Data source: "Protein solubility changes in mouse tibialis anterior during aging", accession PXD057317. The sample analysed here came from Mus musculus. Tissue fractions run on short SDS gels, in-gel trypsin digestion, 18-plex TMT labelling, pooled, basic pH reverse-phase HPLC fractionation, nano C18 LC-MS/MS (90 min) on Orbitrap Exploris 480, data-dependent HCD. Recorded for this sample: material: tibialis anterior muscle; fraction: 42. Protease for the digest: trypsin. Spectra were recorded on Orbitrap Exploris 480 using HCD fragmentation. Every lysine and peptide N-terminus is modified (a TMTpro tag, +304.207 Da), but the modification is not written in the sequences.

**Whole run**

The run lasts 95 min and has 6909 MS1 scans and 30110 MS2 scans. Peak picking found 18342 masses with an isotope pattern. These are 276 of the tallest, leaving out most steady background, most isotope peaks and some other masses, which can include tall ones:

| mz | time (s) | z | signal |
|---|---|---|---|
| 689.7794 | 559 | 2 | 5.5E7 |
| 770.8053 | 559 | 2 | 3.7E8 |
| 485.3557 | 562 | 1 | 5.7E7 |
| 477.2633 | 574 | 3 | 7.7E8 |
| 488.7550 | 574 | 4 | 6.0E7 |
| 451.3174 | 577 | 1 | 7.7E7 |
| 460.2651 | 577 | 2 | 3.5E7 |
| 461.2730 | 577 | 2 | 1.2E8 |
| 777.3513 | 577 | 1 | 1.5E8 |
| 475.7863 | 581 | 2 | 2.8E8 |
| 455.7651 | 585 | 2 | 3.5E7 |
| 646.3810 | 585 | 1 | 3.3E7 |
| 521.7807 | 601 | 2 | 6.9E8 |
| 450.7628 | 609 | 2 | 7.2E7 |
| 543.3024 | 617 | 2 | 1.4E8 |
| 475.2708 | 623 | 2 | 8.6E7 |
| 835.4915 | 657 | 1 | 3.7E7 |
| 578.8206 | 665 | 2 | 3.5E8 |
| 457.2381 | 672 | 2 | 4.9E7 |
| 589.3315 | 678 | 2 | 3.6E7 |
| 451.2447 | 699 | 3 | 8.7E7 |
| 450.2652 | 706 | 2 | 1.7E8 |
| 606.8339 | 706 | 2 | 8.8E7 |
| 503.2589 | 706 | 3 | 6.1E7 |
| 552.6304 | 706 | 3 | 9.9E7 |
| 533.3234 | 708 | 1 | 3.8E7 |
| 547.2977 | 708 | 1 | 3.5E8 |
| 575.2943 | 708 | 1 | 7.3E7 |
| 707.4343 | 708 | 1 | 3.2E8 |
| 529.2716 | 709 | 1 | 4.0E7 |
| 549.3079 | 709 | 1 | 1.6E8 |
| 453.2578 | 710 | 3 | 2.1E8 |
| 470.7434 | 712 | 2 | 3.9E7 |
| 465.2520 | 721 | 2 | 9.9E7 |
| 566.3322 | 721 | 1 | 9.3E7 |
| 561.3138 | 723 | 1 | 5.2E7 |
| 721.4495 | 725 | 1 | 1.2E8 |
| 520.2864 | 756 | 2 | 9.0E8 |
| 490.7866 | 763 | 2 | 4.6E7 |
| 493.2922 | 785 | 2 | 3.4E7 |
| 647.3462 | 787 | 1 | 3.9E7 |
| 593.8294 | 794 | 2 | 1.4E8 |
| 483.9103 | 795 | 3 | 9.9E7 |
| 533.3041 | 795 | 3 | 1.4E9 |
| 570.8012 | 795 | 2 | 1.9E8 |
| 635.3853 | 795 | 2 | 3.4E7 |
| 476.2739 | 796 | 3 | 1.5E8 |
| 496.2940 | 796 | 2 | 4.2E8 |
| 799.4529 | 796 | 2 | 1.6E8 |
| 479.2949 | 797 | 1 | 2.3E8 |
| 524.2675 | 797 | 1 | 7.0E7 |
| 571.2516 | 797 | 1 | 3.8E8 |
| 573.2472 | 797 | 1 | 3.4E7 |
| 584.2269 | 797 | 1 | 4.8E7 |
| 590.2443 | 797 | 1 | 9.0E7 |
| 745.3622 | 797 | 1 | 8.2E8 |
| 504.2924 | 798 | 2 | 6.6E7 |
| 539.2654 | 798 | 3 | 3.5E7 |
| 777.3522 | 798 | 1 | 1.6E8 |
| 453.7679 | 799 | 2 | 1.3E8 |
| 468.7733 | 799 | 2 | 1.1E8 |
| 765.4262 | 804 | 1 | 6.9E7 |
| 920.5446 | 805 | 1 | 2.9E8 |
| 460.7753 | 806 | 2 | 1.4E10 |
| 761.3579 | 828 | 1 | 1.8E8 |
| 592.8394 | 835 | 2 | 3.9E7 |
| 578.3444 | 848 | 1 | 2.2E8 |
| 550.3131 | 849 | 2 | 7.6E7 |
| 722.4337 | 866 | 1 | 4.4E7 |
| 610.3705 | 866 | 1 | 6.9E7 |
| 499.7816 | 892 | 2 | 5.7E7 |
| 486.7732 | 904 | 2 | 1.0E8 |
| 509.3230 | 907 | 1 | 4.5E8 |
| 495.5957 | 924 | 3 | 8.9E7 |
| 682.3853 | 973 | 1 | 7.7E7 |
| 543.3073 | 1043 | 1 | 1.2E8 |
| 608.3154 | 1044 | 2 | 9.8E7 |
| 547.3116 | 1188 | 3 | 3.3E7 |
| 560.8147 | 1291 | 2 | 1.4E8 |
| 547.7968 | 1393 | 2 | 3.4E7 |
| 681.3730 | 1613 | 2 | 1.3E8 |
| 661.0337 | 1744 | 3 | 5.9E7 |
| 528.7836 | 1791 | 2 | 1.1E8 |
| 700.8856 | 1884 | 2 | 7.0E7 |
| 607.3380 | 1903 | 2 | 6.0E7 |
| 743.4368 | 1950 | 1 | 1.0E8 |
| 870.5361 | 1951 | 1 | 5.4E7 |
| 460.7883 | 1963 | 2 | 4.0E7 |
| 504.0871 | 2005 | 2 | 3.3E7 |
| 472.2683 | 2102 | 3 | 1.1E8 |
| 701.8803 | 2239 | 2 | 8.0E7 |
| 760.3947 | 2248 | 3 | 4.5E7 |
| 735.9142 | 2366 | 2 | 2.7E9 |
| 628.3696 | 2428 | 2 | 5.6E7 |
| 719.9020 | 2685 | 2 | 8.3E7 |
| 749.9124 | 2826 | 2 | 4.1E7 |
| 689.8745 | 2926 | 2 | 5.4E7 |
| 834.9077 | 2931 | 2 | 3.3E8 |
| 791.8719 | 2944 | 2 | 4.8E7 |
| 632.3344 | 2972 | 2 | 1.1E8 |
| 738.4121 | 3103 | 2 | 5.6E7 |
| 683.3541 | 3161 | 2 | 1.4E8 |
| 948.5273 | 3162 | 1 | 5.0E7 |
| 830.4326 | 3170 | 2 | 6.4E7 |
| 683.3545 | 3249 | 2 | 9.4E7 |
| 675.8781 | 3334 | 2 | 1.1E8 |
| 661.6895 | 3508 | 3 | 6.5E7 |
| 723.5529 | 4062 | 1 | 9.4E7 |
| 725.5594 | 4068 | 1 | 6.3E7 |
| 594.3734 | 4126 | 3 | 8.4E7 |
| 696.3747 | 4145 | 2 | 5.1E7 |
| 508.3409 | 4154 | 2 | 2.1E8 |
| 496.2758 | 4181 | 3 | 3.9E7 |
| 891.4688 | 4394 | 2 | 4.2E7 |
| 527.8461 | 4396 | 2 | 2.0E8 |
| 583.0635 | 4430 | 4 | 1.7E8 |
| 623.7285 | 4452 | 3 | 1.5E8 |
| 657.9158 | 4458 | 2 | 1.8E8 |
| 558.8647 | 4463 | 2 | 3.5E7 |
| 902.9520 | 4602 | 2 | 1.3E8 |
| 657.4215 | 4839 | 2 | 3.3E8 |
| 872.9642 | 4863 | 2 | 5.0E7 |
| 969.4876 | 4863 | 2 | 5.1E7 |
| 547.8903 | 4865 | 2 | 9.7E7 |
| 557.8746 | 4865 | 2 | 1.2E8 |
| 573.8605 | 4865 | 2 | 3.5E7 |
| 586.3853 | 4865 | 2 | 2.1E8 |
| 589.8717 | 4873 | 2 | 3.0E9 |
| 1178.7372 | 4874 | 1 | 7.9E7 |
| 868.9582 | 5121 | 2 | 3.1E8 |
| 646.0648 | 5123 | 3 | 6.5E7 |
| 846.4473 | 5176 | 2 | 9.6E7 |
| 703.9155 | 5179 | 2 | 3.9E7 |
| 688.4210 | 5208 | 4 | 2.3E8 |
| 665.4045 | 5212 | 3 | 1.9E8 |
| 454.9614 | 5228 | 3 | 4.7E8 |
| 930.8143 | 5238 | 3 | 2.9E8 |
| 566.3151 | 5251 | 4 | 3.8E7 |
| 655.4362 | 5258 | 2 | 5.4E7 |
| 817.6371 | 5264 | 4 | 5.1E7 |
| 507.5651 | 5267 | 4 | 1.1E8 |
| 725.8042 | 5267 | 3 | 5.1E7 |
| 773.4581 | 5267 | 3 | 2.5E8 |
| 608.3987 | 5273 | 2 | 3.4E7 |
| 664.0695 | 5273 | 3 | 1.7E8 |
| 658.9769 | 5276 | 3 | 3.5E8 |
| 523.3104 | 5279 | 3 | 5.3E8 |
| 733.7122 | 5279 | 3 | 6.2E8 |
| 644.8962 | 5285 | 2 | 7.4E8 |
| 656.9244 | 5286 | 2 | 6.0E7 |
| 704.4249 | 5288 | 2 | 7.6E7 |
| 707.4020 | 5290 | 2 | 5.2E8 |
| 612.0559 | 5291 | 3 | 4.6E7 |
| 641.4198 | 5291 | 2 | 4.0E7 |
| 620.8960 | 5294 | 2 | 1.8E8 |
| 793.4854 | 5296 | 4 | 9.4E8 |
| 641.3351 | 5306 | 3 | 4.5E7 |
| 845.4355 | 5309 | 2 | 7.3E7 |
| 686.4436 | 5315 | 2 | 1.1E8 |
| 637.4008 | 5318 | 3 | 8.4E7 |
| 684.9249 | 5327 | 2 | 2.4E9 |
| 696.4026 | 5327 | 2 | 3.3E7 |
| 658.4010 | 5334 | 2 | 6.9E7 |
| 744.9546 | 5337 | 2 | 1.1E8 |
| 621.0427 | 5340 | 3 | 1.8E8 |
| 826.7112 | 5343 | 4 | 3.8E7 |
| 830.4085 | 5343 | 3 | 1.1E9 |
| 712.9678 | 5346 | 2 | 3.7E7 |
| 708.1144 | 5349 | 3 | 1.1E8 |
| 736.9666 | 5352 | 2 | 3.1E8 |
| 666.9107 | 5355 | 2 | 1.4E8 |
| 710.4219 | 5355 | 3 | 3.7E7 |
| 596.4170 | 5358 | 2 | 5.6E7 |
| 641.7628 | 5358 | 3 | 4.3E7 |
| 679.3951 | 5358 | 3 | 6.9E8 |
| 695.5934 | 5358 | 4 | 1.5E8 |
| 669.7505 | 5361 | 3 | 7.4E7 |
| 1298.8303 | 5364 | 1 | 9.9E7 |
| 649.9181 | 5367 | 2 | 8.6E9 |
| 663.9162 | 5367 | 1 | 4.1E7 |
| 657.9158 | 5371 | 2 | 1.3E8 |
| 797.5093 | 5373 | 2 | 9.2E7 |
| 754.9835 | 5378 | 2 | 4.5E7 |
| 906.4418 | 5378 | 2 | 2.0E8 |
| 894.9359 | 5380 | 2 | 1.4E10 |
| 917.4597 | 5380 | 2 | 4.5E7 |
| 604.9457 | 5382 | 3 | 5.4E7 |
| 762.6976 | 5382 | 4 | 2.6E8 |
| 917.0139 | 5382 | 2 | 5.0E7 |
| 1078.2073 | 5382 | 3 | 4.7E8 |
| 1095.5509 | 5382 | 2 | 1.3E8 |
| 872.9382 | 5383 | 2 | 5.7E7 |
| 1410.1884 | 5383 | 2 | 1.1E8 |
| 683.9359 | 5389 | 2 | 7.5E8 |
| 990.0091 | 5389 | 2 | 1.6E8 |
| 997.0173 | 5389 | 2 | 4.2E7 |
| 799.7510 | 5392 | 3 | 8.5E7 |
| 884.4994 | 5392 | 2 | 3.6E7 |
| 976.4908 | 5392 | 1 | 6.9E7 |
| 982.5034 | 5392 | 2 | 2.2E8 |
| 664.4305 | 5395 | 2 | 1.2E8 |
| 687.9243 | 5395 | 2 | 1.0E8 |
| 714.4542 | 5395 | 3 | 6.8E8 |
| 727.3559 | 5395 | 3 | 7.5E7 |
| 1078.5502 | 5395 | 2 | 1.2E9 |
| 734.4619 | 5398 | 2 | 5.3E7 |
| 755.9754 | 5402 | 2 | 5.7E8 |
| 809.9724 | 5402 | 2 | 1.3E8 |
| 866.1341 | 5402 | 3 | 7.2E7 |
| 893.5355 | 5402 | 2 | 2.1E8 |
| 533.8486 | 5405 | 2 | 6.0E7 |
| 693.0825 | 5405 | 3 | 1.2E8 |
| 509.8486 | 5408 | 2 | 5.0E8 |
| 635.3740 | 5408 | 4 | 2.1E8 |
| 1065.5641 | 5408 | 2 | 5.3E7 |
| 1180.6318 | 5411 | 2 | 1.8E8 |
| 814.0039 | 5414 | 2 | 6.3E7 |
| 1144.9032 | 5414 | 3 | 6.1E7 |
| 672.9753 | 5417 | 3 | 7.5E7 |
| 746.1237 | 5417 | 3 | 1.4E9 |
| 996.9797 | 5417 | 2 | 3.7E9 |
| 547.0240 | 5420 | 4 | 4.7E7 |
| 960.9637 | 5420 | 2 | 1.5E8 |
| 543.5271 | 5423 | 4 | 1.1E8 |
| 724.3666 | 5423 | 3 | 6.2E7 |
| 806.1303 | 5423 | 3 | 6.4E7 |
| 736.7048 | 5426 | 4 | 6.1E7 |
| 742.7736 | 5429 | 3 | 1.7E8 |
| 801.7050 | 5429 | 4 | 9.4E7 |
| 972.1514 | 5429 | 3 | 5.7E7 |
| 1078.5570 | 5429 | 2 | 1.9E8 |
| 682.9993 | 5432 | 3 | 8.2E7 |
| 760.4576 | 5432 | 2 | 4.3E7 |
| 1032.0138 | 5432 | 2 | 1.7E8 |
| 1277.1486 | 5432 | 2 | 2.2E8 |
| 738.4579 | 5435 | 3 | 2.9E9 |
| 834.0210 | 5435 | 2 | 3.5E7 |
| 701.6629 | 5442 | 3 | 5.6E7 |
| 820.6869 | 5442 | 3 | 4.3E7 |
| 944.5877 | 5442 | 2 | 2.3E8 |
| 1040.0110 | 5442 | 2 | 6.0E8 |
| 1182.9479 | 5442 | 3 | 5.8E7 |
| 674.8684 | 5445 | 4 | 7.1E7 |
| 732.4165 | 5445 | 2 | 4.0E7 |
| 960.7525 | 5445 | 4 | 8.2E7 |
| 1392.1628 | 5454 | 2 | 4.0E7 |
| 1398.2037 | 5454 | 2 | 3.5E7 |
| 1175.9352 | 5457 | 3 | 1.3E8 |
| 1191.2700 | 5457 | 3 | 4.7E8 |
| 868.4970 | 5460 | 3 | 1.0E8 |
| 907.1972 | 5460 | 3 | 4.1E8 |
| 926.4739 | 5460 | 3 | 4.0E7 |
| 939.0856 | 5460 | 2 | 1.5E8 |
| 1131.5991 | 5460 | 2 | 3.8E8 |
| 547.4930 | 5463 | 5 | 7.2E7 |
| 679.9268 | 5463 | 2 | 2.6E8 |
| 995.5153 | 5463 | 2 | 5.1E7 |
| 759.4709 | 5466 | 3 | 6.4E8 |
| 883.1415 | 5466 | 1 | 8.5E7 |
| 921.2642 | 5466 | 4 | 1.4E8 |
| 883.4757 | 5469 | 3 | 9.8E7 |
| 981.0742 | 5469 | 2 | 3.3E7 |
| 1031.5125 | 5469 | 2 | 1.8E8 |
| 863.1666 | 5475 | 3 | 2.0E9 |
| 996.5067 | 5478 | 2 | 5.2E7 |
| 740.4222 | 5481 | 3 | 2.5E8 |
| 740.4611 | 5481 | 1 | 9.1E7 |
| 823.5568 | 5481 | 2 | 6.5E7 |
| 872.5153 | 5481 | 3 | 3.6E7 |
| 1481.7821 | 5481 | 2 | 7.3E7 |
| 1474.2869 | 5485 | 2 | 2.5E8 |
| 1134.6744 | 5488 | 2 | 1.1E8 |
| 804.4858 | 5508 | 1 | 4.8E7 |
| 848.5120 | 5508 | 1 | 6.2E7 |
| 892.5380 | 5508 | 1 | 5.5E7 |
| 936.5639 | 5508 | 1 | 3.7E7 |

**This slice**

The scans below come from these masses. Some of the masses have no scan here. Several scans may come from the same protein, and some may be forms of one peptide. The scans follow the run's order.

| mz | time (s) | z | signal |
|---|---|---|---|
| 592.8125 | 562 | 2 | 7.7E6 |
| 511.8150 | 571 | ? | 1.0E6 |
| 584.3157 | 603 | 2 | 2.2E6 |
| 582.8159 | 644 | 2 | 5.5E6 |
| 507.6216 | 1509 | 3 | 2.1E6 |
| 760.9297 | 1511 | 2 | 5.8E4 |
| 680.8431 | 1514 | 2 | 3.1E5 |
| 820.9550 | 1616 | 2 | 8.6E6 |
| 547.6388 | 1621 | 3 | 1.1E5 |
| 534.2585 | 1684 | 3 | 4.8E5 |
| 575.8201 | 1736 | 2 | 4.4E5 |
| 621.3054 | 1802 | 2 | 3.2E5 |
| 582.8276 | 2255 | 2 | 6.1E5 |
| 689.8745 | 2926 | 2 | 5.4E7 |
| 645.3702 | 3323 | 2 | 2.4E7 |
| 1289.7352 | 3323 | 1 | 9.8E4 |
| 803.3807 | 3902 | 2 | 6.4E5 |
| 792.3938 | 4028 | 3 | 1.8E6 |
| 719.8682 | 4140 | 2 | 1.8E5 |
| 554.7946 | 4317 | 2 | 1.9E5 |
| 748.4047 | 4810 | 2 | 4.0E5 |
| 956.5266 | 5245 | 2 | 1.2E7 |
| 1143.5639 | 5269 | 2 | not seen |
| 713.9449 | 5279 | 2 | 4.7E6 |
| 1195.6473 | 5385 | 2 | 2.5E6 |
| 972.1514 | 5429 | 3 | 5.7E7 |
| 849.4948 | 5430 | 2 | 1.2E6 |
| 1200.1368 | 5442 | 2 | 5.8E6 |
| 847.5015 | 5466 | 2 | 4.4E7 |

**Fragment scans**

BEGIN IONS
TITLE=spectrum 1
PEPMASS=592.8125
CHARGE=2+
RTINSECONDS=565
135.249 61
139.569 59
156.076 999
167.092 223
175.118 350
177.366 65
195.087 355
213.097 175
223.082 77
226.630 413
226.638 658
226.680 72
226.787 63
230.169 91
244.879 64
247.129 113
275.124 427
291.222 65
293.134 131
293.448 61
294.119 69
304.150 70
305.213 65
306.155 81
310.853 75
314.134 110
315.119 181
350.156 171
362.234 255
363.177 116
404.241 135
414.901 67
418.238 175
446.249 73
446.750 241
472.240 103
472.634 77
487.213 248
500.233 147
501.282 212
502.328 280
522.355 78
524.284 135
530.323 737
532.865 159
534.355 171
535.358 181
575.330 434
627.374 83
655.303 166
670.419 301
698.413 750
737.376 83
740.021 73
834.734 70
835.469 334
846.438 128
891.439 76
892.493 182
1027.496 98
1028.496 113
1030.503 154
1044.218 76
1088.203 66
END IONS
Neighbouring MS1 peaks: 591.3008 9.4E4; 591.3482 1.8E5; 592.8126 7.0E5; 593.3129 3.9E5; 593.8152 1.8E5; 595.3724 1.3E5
Interpreted peaks:
y(1) +H: 156.076
y(2) +H: 293.134
y(3) +G: 350.156
y(4) +H: 487.213
y(6) +PA: 655.303
b(1) +G: 362.234
b(3) +PA: 530.323
b(4) +P: 627.374
b(5) +A: 698.413
b(6) +H: 835.469
b(6) 2+: 418.238
b(7) +G: 892.493
b(7) 2+: 446.750
y(2)-H2O: 275.124
a(3): 502.328
a(5): 670.419
int. PAH: 306.155
int. PAHG: 363.177
int. PAHGH: 500.233
tag ion: 305.213
Sequence: GPAPAHGHH
Match confidence: 99%
Not ruled out: none close

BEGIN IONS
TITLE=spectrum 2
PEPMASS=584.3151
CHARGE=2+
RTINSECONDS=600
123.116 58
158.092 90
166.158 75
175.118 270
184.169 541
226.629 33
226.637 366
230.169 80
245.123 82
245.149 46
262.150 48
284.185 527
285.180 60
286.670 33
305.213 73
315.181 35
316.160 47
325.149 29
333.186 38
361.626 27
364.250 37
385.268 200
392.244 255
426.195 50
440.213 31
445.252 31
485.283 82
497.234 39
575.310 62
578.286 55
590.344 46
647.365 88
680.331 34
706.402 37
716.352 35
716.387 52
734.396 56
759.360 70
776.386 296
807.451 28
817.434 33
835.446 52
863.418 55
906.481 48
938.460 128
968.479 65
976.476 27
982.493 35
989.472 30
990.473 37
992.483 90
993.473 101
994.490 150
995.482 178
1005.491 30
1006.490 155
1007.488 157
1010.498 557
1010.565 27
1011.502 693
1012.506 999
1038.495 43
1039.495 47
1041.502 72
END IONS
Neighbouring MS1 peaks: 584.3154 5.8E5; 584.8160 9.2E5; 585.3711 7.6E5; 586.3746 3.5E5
Interpreted peaks:
y(1) +R: 175.118
y(2) +S: 262.150
y(3) +A: 333.186
y(6) +GST: 578.286
y(8) +PT: 776.386
b(1) +S: 392.244
b(3) +PT: 590.344
b(4) +G: 647.365
b(5) +S: 734.396
b(6) +T: 835.446
b(7) +A: 906.481
y(1)-NH3: 158.092
y(2)-NH3: 245.123
y(3)-H2O: 315.181
y(3)-NH3: 316.160
y(8)-NH3: 759.360
b(5)-H2O: 716.387
b(6)-H2O: 817.434
a(1): 364.250
a(5): 706.402
a(6): 807.451
parent-H2O 2+: 575.310
tag ion: 305.213
Sequence: SPTGSTASR
Match confidence: 99%
Not ruled out: none close

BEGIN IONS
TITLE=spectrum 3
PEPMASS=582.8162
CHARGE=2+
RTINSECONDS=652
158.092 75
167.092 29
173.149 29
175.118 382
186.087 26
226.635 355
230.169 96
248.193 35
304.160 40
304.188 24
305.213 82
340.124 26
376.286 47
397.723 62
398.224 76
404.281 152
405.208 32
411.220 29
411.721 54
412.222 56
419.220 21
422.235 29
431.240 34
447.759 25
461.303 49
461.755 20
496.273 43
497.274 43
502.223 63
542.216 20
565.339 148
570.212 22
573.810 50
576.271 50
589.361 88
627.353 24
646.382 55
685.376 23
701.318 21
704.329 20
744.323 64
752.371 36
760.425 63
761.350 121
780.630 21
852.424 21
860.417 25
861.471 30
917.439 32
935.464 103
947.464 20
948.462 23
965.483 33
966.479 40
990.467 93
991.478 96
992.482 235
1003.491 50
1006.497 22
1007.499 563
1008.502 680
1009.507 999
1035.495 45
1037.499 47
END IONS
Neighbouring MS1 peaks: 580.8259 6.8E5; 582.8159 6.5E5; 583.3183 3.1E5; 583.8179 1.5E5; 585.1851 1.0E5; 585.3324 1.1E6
Interpreted peaks:
y(1) +R: 175.118
y(2) +E: 304.160
y(3) +T: 405.208
y(5) +GN: 576.271
y(6) +Q: 704.329
y(7) +G: 761.350
b(1) +V: 404.281
b(2) +G: 461.303
b(3) +Q: 589.361
b(4) +G: 646.382
b(5) +N: 760.425
b(6) +T: 861.471
y(1)-NH3: 158.092
y(4)-NH3: 502.223
y(7)-NH3: 744.323
a(1): 376.286
parent-H2O 2+: 573.810
tag ion: 305.213
Sequence: VGQGNTER
Match confidence: 99%
Not ruled out: none close

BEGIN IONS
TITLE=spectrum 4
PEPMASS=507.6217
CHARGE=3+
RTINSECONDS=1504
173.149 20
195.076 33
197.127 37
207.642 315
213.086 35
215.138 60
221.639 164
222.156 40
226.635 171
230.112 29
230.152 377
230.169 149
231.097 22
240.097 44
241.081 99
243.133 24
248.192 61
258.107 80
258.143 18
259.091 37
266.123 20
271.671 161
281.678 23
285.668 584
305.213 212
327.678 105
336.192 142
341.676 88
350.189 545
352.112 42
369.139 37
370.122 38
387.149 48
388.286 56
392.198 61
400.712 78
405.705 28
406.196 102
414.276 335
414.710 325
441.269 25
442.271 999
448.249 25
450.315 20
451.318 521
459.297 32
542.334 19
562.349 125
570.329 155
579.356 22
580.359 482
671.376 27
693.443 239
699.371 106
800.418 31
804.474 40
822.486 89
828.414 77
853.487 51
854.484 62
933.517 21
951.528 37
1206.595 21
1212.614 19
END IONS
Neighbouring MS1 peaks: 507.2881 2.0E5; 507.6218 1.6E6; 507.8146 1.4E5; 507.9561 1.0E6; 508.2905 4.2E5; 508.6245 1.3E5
Interpreted peaks:
y(1) +K: 451.318
y(2) +E: 580.359
y(3) +L: 693.443
y(4) +E: 822.486
y(5) +E: 951.528
b(1) +H: 442.271
b(1) 2+: 221.639
b(2) +Q: 570.329
b(2) 2+: 285.668
b(3) +E: 699.371
b(3) 2+: 350.189
b(4) +E: 828.414
b(4) 2+: 414.710
y(2)-H2O: 562.349
y(2)-H2O 2+: 281.678
y(4)-H2O: 804.474
y(5)-H2O: 933.517
b(3)-NH3 2+: 341.676
b(4)-H2O 2+: 405.705
b(4)-NH3 2+: 406.196
a(1): 414.276
a(2): 542.334
a(3): 671.376
a(4): 800.418
int. EL-CO: 215.138
int. QE-CO: 230.112
int. EE-CO: 231.097
int. QE-H2O: 240.097
int. EE-H2O: 241.081
int. EL: 243.133
int. QE: 258.107
int. EE: 259.091
int. QEE-H2O: 369.139
int. QEE: 387.149
tag ion: 305.213
Sequence: HQEELEK
Match confidence: 99%
Not ruled out: none close

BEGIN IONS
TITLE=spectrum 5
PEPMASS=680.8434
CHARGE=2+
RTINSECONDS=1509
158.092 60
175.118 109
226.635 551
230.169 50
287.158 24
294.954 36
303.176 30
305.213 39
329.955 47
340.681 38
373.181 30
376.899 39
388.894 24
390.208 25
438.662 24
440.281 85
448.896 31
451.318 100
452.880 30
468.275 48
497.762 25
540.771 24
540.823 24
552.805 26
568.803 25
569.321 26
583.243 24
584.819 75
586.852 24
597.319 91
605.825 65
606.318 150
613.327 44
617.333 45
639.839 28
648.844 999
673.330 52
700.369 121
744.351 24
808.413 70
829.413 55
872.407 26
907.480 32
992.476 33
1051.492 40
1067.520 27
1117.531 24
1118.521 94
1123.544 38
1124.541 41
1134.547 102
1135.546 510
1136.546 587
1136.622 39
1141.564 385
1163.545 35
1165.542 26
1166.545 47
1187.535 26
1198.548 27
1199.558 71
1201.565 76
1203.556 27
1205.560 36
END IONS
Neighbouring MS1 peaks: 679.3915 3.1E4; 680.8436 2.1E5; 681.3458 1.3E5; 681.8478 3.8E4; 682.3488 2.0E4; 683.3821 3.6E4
Interpreted peaks:
y(1) +R: 175.118
y(3) +AG: 303.176
y(4) +S: 390.208
y(6) +QV: 617.333
b(1) +Y: 468.275
b(2) +E: 597.319
b(3) +M(ox): 744.351
b(4) +Q: 872.407
y(1)-NH3: 158.092
y(4)-NH3: 373.181
y(7)-CH4SO: 700.369
y(8)-CH4SO: 829.413
b(4)-CH4SO: 808.413
b(5)-CH4SO: 907.480
a(1): 440.281
a(2): 569.321
parent-CH4SO 2+: 648.844
tag ion: 305.213
Sequence: YEM(ox)QVSAGR
Match confidence: 90%
Not ruled out: none close

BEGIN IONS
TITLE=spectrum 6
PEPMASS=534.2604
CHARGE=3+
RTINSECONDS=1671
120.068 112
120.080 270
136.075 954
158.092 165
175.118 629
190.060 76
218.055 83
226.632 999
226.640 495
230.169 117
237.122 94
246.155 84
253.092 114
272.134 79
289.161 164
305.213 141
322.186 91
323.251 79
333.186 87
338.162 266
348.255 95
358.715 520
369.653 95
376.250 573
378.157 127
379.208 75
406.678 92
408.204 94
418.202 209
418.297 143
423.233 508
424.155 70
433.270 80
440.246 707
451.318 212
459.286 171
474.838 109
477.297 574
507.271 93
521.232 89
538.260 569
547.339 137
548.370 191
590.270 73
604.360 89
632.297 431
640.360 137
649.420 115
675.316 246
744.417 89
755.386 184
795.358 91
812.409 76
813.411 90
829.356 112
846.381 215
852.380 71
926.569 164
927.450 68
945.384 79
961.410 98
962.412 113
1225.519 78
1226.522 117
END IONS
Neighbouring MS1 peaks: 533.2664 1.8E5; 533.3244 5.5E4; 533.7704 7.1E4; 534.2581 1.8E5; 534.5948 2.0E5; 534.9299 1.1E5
Interpreted peaks:
y(1) +R: 175.118
y(2) +F: 322.186
y(3) +T: 423.233
y(4) +D: 538.260
y(5) +H: 675.316
y(5) 2+: 338.162
y(7) +GN: 846.381
y(8) +D: 961.410
y(10) +TY: 1225.519
b(1) +A: 376.250
b(2) +T: 477.297
b(3) +Y: 640.360
b(4) +D: 755.386
b(5) +G: 812.409
y(1)-NH3: 158.092
y(4)-NH3: 521.232
y(7)-NH3: 829.356
b(2)-H2O: 459.286
a(1): 348.255
int. HD: 253.092
int. DGNH: 424.155
imm. F: 120.080
imm. Y: 136.075
tag ion: 305.213
y(8) isotope: 962.412
y(10) isotope: 1226.522
Sequence: ATYDGNHDTFR
Match confidence: 99%
Not ruled out: none close

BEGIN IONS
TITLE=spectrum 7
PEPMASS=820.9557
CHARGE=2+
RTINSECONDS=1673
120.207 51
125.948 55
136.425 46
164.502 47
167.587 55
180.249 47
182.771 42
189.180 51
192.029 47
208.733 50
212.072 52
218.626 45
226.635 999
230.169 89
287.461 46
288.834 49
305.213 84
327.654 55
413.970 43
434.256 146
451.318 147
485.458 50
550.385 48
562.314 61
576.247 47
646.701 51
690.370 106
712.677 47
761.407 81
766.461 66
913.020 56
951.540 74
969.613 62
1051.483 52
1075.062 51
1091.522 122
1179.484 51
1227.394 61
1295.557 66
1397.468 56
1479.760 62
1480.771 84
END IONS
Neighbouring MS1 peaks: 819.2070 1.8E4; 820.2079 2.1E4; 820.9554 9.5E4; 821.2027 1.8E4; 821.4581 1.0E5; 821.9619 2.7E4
Interpreted peaks:
y(1) +K: 451.318
y(2) +V: 550.385
y(4) +SE: 766.461
y(6) +AN: 951.540
b(1) +E: 434.256
b(2) +Q: 562.314
b(3) +Q: 690.370
b(4) +A: 761.407
b(7) +NSE: 1091.522
tag ion: 305.213
Sequence: EQQANSEVK
Match confidence: 99%
Not ruled out: none close

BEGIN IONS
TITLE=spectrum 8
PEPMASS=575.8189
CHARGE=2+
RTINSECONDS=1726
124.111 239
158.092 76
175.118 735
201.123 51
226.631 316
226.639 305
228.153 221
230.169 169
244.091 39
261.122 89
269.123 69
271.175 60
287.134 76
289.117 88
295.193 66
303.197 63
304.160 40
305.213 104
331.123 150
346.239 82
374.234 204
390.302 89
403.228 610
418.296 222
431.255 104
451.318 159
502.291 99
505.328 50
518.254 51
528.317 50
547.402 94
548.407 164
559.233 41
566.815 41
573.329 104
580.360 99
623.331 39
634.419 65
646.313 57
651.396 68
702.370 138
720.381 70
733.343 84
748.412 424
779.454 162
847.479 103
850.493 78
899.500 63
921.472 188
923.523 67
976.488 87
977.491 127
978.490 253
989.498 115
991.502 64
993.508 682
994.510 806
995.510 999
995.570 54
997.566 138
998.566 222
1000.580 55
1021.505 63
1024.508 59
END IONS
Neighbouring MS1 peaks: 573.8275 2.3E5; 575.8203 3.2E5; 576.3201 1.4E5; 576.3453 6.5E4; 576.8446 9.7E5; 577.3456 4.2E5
Interpreted peaks:
y(1) +R: 175.118
y(2) +E: 304.160
y(3) +V: 403.228
y(4) +D: 518.254
y(5) +Q: 646.313
y(6) +S: 733.343
b(1) +I: 418.296
b(2) +S: 505.328
b(4) +QD: 748.412
b(5) +V: 847.479
y(1)-NH3: 158.092
y(2)-NH3: 287.134
a(1): 390.302
parent-H2O 2+: 566.815
int. SQD: 331.123
tag ion: 305.213
Sequence: ISQDVER
Match confidence: 99%
Not ruled out: none close

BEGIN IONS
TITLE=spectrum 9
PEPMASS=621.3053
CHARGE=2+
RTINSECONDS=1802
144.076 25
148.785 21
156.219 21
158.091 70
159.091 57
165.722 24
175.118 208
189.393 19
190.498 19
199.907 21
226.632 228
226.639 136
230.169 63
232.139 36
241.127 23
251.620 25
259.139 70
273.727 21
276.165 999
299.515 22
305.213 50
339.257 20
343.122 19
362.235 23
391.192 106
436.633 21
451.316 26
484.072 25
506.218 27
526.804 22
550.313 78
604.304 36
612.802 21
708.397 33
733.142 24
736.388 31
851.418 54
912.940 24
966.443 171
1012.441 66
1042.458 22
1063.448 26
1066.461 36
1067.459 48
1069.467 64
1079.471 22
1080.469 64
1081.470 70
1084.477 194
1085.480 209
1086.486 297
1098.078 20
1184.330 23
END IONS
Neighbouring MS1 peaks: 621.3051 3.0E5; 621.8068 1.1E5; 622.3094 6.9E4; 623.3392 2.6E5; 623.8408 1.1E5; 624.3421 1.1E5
Interpreted peaks:
y(1) +R: 175.118
y(2) +T: 276.165
y(3) +D: 391.192
y(4) +D: 506.218
b(1) +G: 362.235
b(3) +TS: 550.313
b(4) +W: 736.388
b(5) +D: 851.418
b(6) +D: 966.443
y(1)-NH3: 158.091
y(2)-NH3: 259.139
a(4): 708.397
imm. W: 159.091
tag ion: 305.213
Sequence: GTSWDDTR
Match confidence: 99%
Not ruled out: none close

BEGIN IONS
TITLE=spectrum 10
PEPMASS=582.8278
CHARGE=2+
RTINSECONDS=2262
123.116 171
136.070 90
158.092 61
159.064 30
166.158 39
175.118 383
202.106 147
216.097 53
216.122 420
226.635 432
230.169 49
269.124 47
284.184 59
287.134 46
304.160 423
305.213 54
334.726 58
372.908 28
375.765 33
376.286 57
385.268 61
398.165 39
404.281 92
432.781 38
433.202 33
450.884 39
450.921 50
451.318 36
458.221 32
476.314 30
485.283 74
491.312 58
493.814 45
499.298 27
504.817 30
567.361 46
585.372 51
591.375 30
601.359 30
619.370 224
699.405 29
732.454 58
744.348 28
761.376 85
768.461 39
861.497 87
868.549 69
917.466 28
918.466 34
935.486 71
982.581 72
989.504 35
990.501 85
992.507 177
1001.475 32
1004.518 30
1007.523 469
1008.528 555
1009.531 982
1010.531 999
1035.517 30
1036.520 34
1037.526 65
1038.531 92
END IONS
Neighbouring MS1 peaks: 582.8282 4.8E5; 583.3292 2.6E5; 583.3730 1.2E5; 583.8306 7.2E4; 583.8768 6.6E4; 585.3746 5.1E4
Interpreted peaks:
y(1) +R: 175.118
y(2) +E: 304.160
y(3) +E: 433.202
y(6) +QSL: 761.376
b(1) +V: 404.281
b(3) +QS: 619.370
b(4) +L: 732.454
b(5) +E: 861.497
y(1)-NH3: 158.092
y(2)-NH3: 287.134
y(6)-NH3: 744.348
b(3)-H2O: 601.359
a(1): 376.286
a(3): 591.375
int. QSLE: 458.221
tag ion: 305.213
Sequence: VQSLEER
Match confidence: 90%
Not ruled out: none close

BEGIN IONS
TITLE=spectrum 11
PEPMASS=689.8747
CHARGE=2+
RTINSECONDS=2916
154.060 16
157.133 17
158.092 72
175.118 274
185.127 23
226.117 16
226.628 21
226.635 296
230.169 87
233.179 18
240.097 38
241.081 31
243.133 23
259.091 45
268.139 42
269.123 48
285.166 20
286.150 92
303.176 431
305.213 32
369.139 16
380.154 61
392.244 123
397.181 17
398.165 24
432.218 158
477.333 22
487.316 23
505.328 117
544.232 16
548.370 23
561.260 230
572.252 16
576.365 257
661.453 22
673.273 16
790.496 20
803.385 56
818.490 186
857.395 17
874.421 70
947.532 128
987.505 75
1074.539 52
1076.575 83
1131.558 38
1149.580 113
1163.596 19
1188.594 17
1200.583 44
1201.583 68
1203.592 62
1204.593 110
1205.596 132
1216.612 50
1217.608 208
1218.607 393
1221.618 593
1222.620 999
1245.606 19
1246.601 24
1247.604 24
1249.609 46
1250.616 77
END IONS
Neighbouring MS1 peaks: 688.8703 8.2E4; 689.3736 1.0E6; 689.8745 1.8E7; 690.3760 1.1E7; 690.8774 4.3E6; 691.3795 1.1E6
Interpreted peaks:
y(1) +R: 175.118
y(2) +Q: 303.176
y(3) +E: 432.218
y(4) +E: 561.260
y(6) +LE: 803.385
y(7) +A: 874.421
y(8) +L: 987.505
b(1) +S: 392.244
b(2) +L: 505.328
b(3) +A: 576.365
b(5) +LE: 818.490
b(6) +E: 947.532
b(7) +E: 1076.575
y(1)-NH3: 158.092
y(2)-H2O: 285.166
y(2)-NH3: 286.150
y(4)-NH3: 544.232
y(5)-NH3: 673.273
y(7)-NH3: 857.395
b(2)-H2O: 487.316
a(2): 477.333
a(3): 548.370
a(5): 790.496
tag ion: 305.213
Sequence: SLALEEEQR
Match confidence: 99%
Not ruled out: none close

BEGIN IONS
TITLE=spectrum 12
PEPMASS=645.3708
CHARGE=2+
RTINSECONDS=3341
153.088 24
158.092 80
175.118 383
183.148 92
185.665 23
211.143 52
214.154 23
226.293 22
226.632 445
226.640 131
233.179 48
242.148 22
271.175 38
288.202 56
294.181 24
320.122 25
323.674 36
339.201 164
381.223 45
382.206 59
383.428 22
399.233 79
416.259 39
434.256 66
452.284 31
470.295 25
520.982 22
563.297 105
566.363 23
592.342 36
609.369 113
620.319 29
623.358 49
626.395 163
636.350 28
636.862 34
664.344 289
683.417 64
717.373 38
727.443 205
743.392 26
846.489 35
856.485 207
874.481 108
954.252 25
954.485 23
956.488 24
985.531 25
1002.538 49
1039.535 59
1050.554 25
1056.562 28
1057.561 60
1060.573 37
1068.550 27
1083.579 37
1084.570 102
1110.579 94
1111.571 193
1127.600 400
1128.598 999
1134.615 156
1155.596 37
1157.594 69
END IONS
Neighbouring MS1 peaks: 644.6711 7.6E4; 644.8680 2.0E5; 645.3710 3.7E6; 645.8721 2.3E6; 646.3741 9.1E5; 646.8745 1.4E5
Interpreted peaks:
y(1) +R: 175.118
y(2) +L: 288.202
y(3) +Q: 416.259
y(5) +PI: 626.395
y(6) +T: 727.443
y(7) +E: 856.485
b(1) +E: 434.256
b(2) +E: 563.297
b(3) +T: 664.344
b(5) +PI: 874.481
b(6) +Q: 1002.538
y(1)-NH3: 158.092
y(2)-NH3: 271.175
y(3)-NH3: 399.233
y(5)-NH3: 609.369
b(4)-H2O: 743.392
a(5): 846.489
parent-NH3 2+: 636.862
int. PIQ: 339.201
int. PIQL: 452.284
Sequence: EETPIQLR
Match confidence: 99%
Not ruled out: none close

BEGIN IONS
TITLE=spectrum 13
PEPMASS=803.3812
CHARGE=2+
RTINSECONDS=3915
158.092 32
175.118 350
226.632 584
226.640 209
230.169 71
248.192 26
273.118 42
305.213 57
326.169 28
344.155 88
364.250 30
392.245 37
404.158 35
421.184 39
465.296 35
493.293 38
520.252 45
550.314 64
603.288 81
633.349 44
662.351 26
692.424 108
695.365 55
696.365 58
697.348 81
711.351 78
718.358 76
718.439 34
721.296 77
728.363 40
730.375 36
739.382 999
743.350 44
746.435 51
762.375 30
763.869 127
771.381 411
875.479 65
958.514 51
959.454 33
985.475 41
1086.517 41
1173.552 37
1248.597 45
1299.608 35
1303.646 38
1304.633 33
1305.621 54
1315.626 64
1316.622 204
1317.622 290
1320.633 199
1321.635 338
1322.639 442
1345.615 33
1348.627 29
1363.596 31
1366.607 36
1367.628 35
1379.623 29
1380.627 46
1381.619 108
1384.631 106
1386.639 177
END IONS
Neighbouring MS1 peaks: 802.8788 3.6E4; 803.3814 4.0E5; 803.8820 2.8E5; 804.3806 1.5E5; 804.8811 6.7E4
Interpreted peaks:
y(1) +R: 175.118
y(3) +MD: 421.184
y(4) +V: 520.252
b(1) +S: 392.245
b(2) +T: 493.293
b(3) +G: 550.314
b(4) +M(ox): 697.348
b(7) +IEM(ox): 1086.517
b(9) +VM: 1316.622
y(1)-NH3: 158.092
y(2)-NH3: 273.118
y(3)-NH3: 404.158
y(5)-CH4SO: 603.288
b(4)-CH4SO: 633.349
b(5)-CH4SO: 746.435
b(6)-CH4SO: 875.479
a(1): 364.250
a(2): 465.296
parent-CH4SO 2+: 771.381
tag ion: 305.213
b(9) isotope: 1317.622
Sequence: STGM(ox)IEM(ox)VMDR
Match confidence: 99%
Not ruled out: none close

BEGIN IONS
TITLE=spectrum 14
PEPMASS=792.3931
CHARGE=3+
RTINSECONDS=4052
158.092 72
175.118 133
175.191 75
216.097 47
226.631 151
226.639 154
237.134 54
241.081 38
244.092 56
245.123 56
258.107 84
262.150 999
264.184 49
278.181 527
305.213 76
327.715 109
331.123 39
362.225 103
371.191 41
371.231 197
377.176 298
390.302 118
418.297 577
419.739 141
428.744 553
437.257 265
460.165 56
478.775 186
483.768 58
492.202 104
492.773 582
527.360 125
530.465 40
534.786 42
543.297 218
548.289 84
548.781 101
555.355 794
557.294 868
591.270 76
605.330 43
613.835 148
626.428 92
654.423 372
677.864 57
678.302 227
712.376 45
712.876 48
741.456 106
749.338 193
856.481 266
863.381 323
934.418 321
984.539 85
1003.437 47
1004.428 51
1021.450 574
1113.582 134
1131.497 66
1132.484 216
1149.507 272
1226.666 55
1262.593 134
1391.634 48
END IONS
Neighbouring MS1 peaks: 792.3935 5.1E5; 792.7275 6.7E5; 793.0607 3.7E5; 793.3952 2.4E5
Interpreted peaks:
y(1) +R: 175.118
y(2) +S: 262.150
y(3) +D: 377.176
y(4) +D: 492.202
y(5) +V: 591.270
y(6) +S: 678.302
y(7) +A: 749.338
y(8) +N: 863.381
y(9) +A: 934.418
y(10) +S: 1021.450
y(11) +Q: 1149.507
y(12) +L: 1262.593
y(13) +E: 1391.634
b(1) +I: 418.297
b(2) +H: 555.355
b(2) 2+: 278.181
b(3) +V: 654.423
b(3) 2+: 327.715
b(4) +S: 741.456
b(4) 2+: 371.231
b(5) +D: 856.481
b(5) 2+: 428.744
b(6) +Q: 984.539
b(6) 2+: 492.773
b(7) +E: 1113.582
b(7) 2+: 557.294
b(8) +L: 1226.666
b(8) 2+: 613.835
b(9) 2+ +Q: 677.864
y(1)-NH3: 158.092
y(2)-NH3: 245.123
y(10)-H2O: 1003.437
y(10)-NH3: 1004.428
y(11)-H2O: 1131.497
y(11)-NH3: 1132.484
b(4)-H2O 2+: 362.225
b(5)-H2O 2+: 419.739
b(6)-H2O 2+: 483.768
b(7)-H2O 2+: 548.289
b(7)-NH3 2+: 548.781
b(10)-H2O 2+: 712.376
a(1): 390.302
a(2): 527.360
a(3): 626.428
int. QS: 216.097
int. HV: 237.134
int. DQ: 244.092
int. QE: 258.107
int. SDQ: 331.123
int. QEL: 371.191
int. SDQE: 460.165
tag ion: 305.213
b(10)-H2O 2+ isotope: 712.876
Sequence: IHVSDQELQSANASVDDSR
Match confidence: 99%
Not ruled out: none close

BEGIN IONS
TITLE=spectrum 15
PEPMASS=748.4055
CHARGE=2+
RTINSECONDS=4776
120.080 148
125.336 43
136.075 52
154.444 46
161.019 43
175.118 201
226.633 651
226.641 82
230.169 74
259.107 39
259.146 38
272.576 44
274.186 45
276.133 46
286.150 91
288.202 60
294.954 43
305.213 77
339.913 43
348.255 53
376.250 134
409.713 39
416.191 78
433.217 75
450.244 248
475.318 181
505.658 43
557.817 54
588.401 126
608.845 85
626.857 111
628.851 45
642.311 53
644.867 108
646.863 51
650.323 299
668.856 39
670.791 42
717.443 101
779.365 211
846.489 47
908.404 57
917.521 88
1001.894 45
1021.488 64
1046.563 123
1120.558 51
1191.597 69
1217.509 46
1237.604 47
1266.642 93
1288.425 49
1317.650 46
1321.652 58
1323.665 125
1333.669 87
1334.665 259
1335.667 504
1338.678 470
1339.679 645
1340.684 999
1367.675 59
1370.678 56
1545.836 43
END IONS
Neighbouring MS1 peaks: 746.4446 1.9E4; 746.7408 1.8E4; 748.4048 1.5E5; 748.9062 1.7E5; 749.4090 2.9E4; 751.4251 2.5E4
Interpreted peaks:
y(1) +R: 175.118
y(3) +FQ: 450.244
y(5) +AE: 650.323
y(6) +E: 779.365
y(7) +E: 908.404
y(8) +L: 1021.488
y(9) +V: 1120.558
b(1) +A: 376.250
b(2) +V: 475.318
b(3) +L: 588.401
b(4) +E: 717.443
b(5) +E: 846.489
b(6) +A: 917.521
b(7) +E: 1046.563
y(2)-NH3: 286.150
y(3)-NH3: 433.217
a(1): 348.255
imm. F: 120.080
tag ion: 305.213
Sequence: AVLEEAEFQR
Match confidence: 99%
Not ruled out: none close

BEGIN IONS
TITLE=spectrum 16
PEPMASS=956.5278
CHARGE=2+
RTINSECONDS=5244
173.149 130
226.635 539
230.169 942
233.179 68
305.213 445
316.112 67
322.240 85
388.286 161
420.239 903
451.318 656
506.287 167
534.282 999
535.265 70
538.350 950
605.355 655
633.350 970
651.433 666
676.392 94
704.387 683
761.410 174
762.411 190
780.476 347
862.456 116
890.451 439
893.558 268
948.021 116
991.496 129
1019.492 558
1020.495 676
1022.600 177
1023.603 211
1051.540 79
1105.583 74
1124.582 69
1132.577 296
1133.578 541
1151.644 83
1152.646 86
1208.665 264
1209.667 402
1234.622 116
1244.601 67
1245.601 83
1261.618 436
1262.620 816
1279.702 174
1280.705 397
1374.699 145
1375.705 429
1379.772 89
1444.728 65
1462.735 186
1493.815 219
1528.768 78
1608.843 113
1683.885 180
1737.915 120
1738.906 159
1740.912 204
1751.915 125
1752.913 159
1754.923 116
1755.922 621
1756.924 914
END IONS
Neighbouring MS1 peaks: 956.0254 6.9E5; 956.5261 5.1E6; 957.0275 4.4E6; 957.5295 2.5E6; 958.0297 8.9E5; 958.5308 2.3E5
Interpreted peaks:
y(1) +K: 451.318
y(2) +S: 538.350
y(3) +L: 651.433
y(4) +E: 780.476
y(5) +L: 893.558
y(6) +E: 1022.600
y(7) +E: 1151.644
y(8) +G: 1208.665
y(9) +A: 1279.702
b(1) +D: 420.239
b(2) +N: 534.282
b(3) +V: 633.350
b(4) +A: 704.387
b(5) +G: 761.410
b(6) +E: 890.451
b(7) +E: 1019.492
b(8) +L: 1132.577
b(9) +E: 1261.618
b(10) +L: 1374.699
b(9)-NH3: 1244.601
a(2): 506.287
a(3): 605.355
a(4): 676.392
a(6): 862.456
a(7): 991.496
int. GEE: 316.112
tag ion: 305.213
b(7) isotope: 1020.495
y(6) isotope: 1023.603
y(7) isotope: 1152.646
b(9)-NH3 isotope: 1245.601
Sequence: DNVAGEELELSK
Match confidence: 99%
Not ruled out: none close

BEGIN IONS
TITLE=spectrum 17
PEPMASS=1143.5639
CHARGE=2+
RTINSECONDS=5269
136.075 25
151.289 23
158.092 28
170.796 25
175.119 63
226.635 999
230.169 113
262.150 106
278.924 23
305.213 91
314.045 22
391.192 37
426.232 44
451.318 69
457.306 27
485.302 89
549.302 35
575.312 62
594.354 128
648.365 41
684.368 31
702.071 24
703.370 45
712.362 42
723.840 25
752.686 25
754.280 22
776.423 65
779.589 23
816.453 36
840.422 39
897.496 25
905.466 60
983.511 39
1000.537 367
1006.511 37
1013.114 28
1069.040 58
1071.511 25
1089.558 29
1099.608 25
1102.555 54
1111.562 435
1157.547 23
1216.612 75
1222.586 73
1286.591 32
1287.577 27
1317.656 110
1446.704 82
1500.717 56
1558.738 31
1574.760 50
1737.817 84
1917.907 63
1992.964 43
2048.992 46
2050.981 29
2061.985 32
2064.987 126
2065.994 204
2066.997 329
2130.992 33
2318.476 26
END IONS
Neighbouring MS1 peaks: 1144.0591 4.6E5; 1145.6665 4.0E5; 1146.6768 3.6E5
Interpreted peaks:
y(1) +R: 175.119
y(2) +S: 262.150
y(3) +E: 391.192
y(5) +AL: 575.312
y(6) +Q: 703.370
y(7) +L: 816.453
y(9) +PS: 1000.537
y(11) +SE: 1216.612
y(12) +T: 1317.656
y(13) +E: 1446.704
y(14) +Q: 1574.760
y(15) +Y: 1737.817
b(2) +PM(ox): 549.302
b(3) +Y: 712.362
b(4) +Q: 840.422
b(7) +ETS: 1157.547
b(8) +E: 1286.591
y(1)-NH3: 158.092
y(9)-NH3: 983.511
y(10)-H2O: 1111.562
b(2)-CH4SO: 485.302
b(3)-CH4SO: 648.365
b(4)-CH4SO: 776.423
b(5)-CH4SO: 905.466
b(6)-CH4SO: 1006.511
b(8)-CH4SO: 1222.586
a(3): 684.368
int. PSLQ: 426.232
imm. Y: 136.075
tag ion: 305.213
b(8) isotope: 1287.577
Sequence: PM(ox)YQETSEPSLQALESR
Match confidence: 99%
Not ruled out: none close

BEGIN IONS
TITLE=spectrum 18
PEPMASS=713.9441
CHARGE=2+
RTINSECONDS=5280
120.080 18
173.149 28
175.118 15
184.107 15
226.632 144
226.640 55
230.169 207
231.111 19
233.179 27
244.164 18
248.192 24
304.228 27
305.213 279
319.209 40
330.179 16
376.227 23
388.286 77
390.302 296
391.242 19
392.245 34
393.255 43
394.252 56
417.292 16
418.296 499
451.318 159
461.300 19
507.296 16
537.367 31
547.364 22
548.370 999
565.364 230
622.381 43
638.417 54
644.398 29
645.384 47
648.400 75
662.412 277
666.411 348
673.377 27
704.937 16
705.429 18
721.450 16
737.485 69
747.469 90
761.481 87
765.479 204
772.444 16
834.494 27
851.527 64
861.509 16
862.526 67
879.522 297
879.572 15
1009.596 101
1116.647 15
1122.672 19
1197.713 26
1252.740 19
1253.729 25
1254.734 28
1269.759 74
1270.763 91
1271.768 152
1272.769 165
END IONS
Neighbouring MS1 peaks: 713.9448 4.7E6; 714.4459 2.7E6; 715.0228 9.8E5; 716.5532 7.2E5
Interpreted peaks:
y(1) +K: 451.318
y(2) +P: 548.370
y(3) +N: 662.412
y(4) +V: 761.481
y(5) +T: 862.526
y(6) +F: 1009.596
b(1) +I: 418.296
b(2) +F: 565.364
b(3) +T: 666.411
b(4) +V: 765.479
b(5) +N: 879.522
y(3)-H2O: 644.398
y(3)-NH3: 645.384
b(3)-H2O: 648.400
b(4)-H2O: 747.469
b(5)-H2O: 861.509
a(1): 390.302
a(2): 537.367
a(3): 638.417
a(4): 737.485
a(5): 851.527
parent-H2O 2+: 704.937
parent-NH3 2+: 705.429
imm. F: 120.080
tag ion: 305.213
Sequence: IFTVNPK
Match confidence: 99%
Not ruled out: none close

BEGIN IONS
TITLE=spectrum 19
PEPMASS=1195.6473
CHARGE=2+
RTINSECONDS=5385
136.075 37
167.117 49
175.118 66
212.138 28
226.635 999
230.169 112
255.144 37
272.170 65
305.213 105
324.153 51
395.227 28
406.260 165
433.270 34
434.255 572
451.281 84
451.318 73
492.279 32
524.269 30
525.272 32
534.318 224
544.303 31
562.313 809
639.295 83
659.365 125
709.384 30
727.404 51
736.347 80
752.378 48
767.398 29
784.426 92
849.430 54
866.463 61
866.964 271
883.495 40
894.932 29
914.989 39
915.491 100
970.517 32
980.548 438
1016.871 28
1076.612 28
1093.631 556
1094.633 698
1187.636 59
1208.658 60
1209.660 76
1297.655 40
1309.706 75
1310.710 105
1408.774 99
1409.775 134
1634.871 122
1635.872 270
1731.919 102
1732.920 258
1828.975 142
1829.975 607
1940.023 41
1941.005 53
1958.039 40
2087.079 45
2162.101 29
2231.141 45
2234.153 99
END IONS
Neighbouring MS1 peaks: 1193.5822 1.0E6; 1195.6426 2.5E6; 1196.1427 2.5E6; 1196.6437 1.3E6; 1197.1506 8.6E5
Interpreted peaks:
y(1) +R: 175.118
y(2) +P: 272.170
y(7): 727.404
y(8) +G: 784.426
y(9) +V: 883.495
y(10) +P: 980.548
y(11) +I: 1093.631
y(12) +D: 1208.658
y(13) +T: 1309.706
y(14) +V: 1408.774
y(16) +PE: 1634.871
y(17) +P: 1731.919
y(17) 2+: 866.463
y(18) +P: 1828.975
y(18) 2+: 914.989
b(1) +E: 434.255
b(2) +Q: 562.313
b(3) +P: 659.365
b(9): 1297.655
y(2)-NH3: 255.144
y(8)-NH3: 767.398
y(11)-NH3: 1076.612
b(2)-H2O: 544.303
a(1): 406.260
a(2): 534.318
int. PPE: 324.153
int. PPEVT: 524.269
int. PPEVTD: 639.295
tag ion: 305.213
y(11) isotope: 1094.633
y(12) isotope: 1209.660
y(13) isotope: 1310.710
y(14) isotope: 1409.775
Sequence: EQPPPEVTDIPVGPSTGLPR
Match confidence: 99%
Not ruled out: none close

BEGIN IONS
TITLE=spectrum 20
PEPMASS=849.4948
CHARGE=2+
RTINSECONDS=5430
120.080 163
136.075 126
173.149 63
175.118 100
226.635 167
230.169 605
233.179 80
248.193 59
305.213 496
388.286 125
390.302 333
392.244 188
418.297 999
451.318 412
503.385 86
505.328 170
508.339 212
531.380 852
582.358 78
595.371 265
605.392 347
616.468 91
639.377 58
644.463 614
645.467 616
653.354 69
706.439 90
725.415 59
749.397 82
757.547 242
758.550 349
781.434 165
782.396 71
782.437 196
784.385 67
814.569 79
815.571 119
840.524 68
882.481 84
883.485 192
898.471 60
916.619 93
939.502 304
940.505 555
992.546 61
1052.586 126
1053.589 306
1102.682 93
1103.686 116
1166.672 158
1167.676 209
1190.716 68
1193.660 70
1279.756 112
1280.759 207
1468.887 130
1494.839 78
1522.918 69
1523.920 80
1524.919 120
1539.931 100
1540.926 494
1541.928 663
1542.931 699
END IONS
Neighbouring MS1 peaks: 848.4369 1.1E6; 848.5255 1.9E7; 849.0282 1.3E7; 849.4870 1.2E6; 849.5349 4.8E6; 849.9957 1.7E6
Interpreted peaks:
y(1) +K: 451.318
y(2) +G: 508.339
y(3) +P: 605.392
y(4) +T: 706.439
y(8): 1193.660
b(1) +S: 392.244
b(2) +L: 505.328
b(6): 992.546
imm. F: 120.080
tag ion: 305.213
Sequence: SLPFGWTPGK
Match confidence: 90%
Not ruled out: none close

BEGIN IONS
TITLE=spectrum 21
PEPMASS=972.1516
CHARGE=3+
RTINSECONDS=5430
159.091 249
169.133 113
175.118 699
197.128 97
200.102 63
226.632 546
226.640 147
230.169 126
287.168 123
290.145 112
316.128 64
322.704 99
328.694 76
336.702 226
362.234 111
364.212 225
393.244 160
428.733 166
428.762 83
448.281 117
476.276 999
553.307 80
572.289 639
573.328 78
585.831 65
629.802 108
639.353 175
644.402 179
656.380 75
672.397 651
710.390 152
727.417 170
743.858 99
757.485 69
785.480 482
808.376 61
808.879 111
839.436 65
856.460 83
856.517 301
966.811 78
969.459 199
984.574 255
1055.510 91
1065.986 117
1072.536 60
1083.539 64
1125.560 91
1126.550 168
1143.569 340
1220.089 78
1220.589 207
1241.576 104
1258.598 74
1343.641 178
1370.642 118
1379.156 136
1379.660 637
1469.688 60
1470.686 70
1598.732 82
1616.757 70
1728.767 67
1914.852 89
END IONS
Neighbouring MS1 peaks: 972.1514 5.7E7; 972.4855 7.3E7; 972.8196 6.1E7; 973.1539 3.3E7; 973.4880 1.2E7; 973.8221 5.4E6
Interpreted peaks:
y(1) +R: 175.118
y(2) +D: 290.145
y(5) +PLR: 656.380
y(5) 2+: 328.694
y(6) +A: 727.417
y(6) 2+: 364.212
y(7) +E: 856.460
y(7) 2+: 428.733
y(9) +SE: 1072.536
y(10) +A: 1143.569
y(10) 2+: 572.289
y(11) +D: 1258.598
y(11) 2+: 629.802
y(13) 2+ +VE: 743.858
y(14) 2+ +E: 808.376
y(21) 2+: 1220.089
b(1) +G: 362.234
b(2) +N: 476.276
b(3) +P: 573.328
b(4) +V: 672.397
b(5) +I: 785.480
b(6) +A: 856.517
b(7) +Q: 984.574
y(5)-NH3: 639.353
y(6)-NH3: 710.390
y(7)-NH3: 839.436
y(9)-NH3: 1055.510
y(10)-H2O: 1125.560
y(10)-NH3: 1126.550
y(11)-NH3: 1241.576
y(13)-NH3: 1469.688
y(14)-NH3: 1598.732
a(2): 448.281
a(4): 644.402
a(5): 757.485
int. PV-CO: 169.133
int. PV: 197.128
int. AQ: 200.102
int. WE: 316.128
imm. W: 159.091
y(14) 2+ isotope: 808.879
y(21) 2+ isotope: 1220.589
y(13)-NH3 isotope: 1470.686
Sequence: GNPVIAQWEEVEDASEEAPLRDR
Match confidence: 99%
Not ruled out: none close

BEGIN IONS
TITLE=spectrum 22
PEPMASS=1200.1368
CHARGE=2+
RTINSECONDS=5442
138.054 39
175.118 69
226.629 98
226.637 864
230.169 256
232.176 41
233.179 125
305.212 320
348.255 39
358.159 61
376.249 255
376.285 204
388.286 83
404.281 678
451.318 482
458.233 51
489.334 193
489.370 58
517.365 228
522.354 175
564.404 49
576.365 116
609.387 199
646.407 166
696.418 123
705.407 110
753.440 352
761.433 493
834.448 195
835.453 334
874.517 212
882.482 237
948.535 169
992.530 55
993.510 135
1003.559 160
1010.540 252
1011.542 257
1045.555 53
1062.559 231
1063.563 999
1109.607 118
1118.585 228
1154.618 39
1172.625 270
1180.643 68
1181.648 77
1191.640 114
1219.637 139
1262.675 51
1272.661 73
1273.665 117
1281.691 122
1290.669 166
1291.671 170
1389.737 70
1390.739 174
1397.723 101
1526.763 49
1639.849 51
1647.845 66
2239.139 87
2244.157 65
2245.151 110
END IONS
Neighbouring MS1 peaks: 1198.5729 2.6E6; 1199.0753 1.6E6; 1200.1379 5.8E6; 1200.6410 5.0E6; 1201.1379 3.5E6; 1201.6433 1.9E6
Interpreted peaks:
y(1) +K: 451.318
y(2) +A: 522.354
y(3) +S: 609.387
y(4) +S: 696.418
y(5) +G: 753.440
y(6) +E: 882.482
y(7) +Q: 1010.540
y(8) +V: 1109.607
y(9) +A: 1180.643
y(10) +T: 1281.691
b(1) +V: 404.281
b(2) +I: 517.365
b(3) +E: 646.407
b(4) +D: 761.433
b(5) +L: 874.517
b(6) +E: 1003.559
b(7) +D: 1118.585
b(8) +T: 1219.637
b(9) +A: 1290.669
b(10) +V: 1389.737
y(7)-H2O: 992.530
y(7)-NH3: 993.510
b(9)-H2O: 1272.661
a(1): 376.285
a(2): 489.370
a(8): 1191.640
a(9): 1262.675
int. IED: 358.159
tag ion: 305.212
y(7) isotope: 1011.542
y(9) isotope: 1181.648
b(9) isotope: 1291.671
Sequence: VIEDLEDTAVQEGSSAK
Match confidence: 99%
Not ruled out: none close

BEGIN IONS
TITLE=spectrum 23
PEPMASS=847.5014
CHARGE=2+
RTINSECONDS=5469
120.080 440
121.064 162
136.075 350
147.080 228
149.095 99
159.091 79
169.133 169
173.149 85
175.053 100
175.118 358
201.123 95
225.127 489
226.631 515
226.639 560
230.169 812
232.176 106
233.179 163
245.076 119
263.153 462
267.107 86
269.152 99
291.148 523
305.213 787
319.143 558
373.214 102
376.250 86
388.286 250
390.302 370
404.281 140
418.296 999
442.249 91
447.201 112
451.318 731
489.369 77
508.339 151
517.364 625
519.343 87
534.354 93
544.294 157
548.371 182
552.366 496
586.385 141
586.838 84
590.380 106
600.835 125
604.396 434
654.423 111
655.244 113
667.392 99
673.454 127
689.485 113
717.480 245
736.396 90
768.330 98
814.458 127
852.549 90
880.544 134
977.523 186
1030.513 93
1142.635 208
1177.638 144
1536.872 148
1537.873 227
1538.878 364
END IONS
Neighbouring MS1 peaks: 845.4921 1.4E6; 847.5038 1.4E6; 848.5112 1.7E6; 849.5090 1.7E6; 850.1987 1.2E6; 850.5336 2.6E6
Interpreted peaks:
y(1) +K: 451.318
y(2) +T: 552.366
y(3) +D: 667.392
y(4) +F: 814.458
y(5) +Y: 977.523
y(7) +SL: 1177.638
b(1) +L: 418.296
b(2) +V: 517.364
b(3) +S: 604.396
b(4) +L: 717.480
b(5) +Y: 880.544
b(7) +FD: 1142.635
y(2)-H2O: 534.354
b(3)-H2O: 586.385
a(1): 390.302
a(2): 489.369
a(4): 689.485
a(5): 852.549
imm. F: 120.080
imm. Y: 136.075
tag ion: 305.213
Sequence: LVSLYFDTK
Match confidence: 99%
Not ruled out: none close

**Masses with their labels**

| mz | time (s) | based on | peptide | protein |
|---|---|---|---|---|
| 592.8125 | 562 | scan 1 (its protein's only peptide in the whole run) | GPAPAHGHH | Atp5mj (rests on one peptide) |
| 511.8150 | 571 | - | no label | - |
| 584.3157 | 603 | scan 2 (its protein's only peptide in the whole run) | SPTGSTASR | Clasp1 (rests on one peptide) |
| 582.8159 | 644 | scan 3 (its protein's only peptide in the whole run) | VGQGNTER | Ptpn11 (rests on one peptide) |
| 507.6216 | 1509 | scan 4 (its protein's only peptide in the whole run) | HQEELEK | Scn4a (rests on one peptide) |
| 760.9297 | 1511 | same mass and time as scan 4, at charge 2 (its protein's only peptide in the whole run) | HQEELEK | Scn4a (rests on one peptide) |
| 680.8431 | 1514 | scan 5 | YEM(ox)QVSAGR | Obscn |
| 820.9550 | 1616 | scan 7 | EQQANSEVK | Obscn |
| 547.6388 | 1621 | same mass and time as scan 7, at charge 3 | EQQANSEVK | Obscn |
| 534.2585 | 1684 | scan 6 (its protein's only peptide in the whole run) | ATYDGNHDTFR | Kdelr2 (or a close relative) (rests on one peptide) |
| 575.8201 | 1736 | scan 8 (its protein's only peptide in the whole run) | ISQDVER | Abcd4 (rests on one peptide) |
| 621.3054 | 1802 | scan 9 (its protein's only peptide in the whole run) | GTSWDDTR | Dnajc30 (rests on one peptide) |
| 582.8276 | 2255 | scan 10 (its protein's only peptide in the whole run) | VQSLEER | Emilin3 (rests on one peptide) |
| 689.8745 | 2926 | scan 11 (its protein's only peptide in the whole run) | SLALEEEQR | Hhatl (rests on one peptide) |
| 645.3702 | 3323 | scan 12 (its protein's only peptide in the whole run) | EETPIQLR | Tcap (rests on one peptide) |
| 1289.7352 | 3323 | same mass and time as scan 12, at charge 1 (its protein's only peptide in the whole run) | EETPIQLR | Tcap (rests on one peptide) |
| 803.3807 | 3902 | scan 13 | STGM(ox)IEM(ox)VMDR | Myom2 |
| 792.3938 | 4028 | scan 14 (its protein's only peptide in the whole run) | IHVSDQELQSANASVDDSR | Uba1 (rests on one peptide) |
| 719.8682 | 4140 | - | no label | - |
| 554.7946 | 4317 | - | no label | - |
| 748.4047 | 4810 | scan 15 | AVLEEAEFQR | Myom2 |
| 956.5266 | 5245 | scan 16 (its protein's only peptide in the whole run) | DNVAGEELELSK | Cobl (rests on one peptide) |
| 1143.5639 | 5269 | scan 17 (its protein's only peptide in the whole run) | PM(ox)YQETSEPSLQALESR | Aimp2 (rests on one peptide) |
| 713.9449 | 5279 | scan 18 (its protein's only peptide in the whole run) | IFTVNPK | Lpin1 (or a close relative) (rests on one peptide) |
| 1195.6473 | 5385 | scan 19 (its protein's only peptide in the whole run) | EQPPPEVTDIPVGPSTGLPR | Txlnb (rests on one peptide) |
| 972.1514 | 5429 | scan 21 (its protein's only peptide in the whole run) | GNPVIAQWEEVEDASEEAPLRDR | Srl (rests on one peptide) |
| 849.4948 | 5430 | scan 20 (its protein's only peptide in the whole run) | SLPFGWTPGK | Epx (rests on one peptide) |
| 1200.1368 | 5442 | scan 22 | VIEDLEDTAVQEGSSAK | Obscn |
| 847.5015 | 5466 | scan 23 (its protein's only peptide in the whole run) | LVSLYFDTK | Psmd11 (rests on one peptide) |

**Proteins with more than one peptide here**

- Scans 5, 7 and 22: 3 peptides of Obscurin (Obscn, A2AAJ9). These scans cover residues 750-758, 1510-1518 and 3439-3455 of its 8886 residues.
- Scans 13 and 15: 2 peptides of Myomesin 2 (Myom2, Q14BI5). These scans cover residues 1069-1079 and 1112-1121 of its 1463 residues.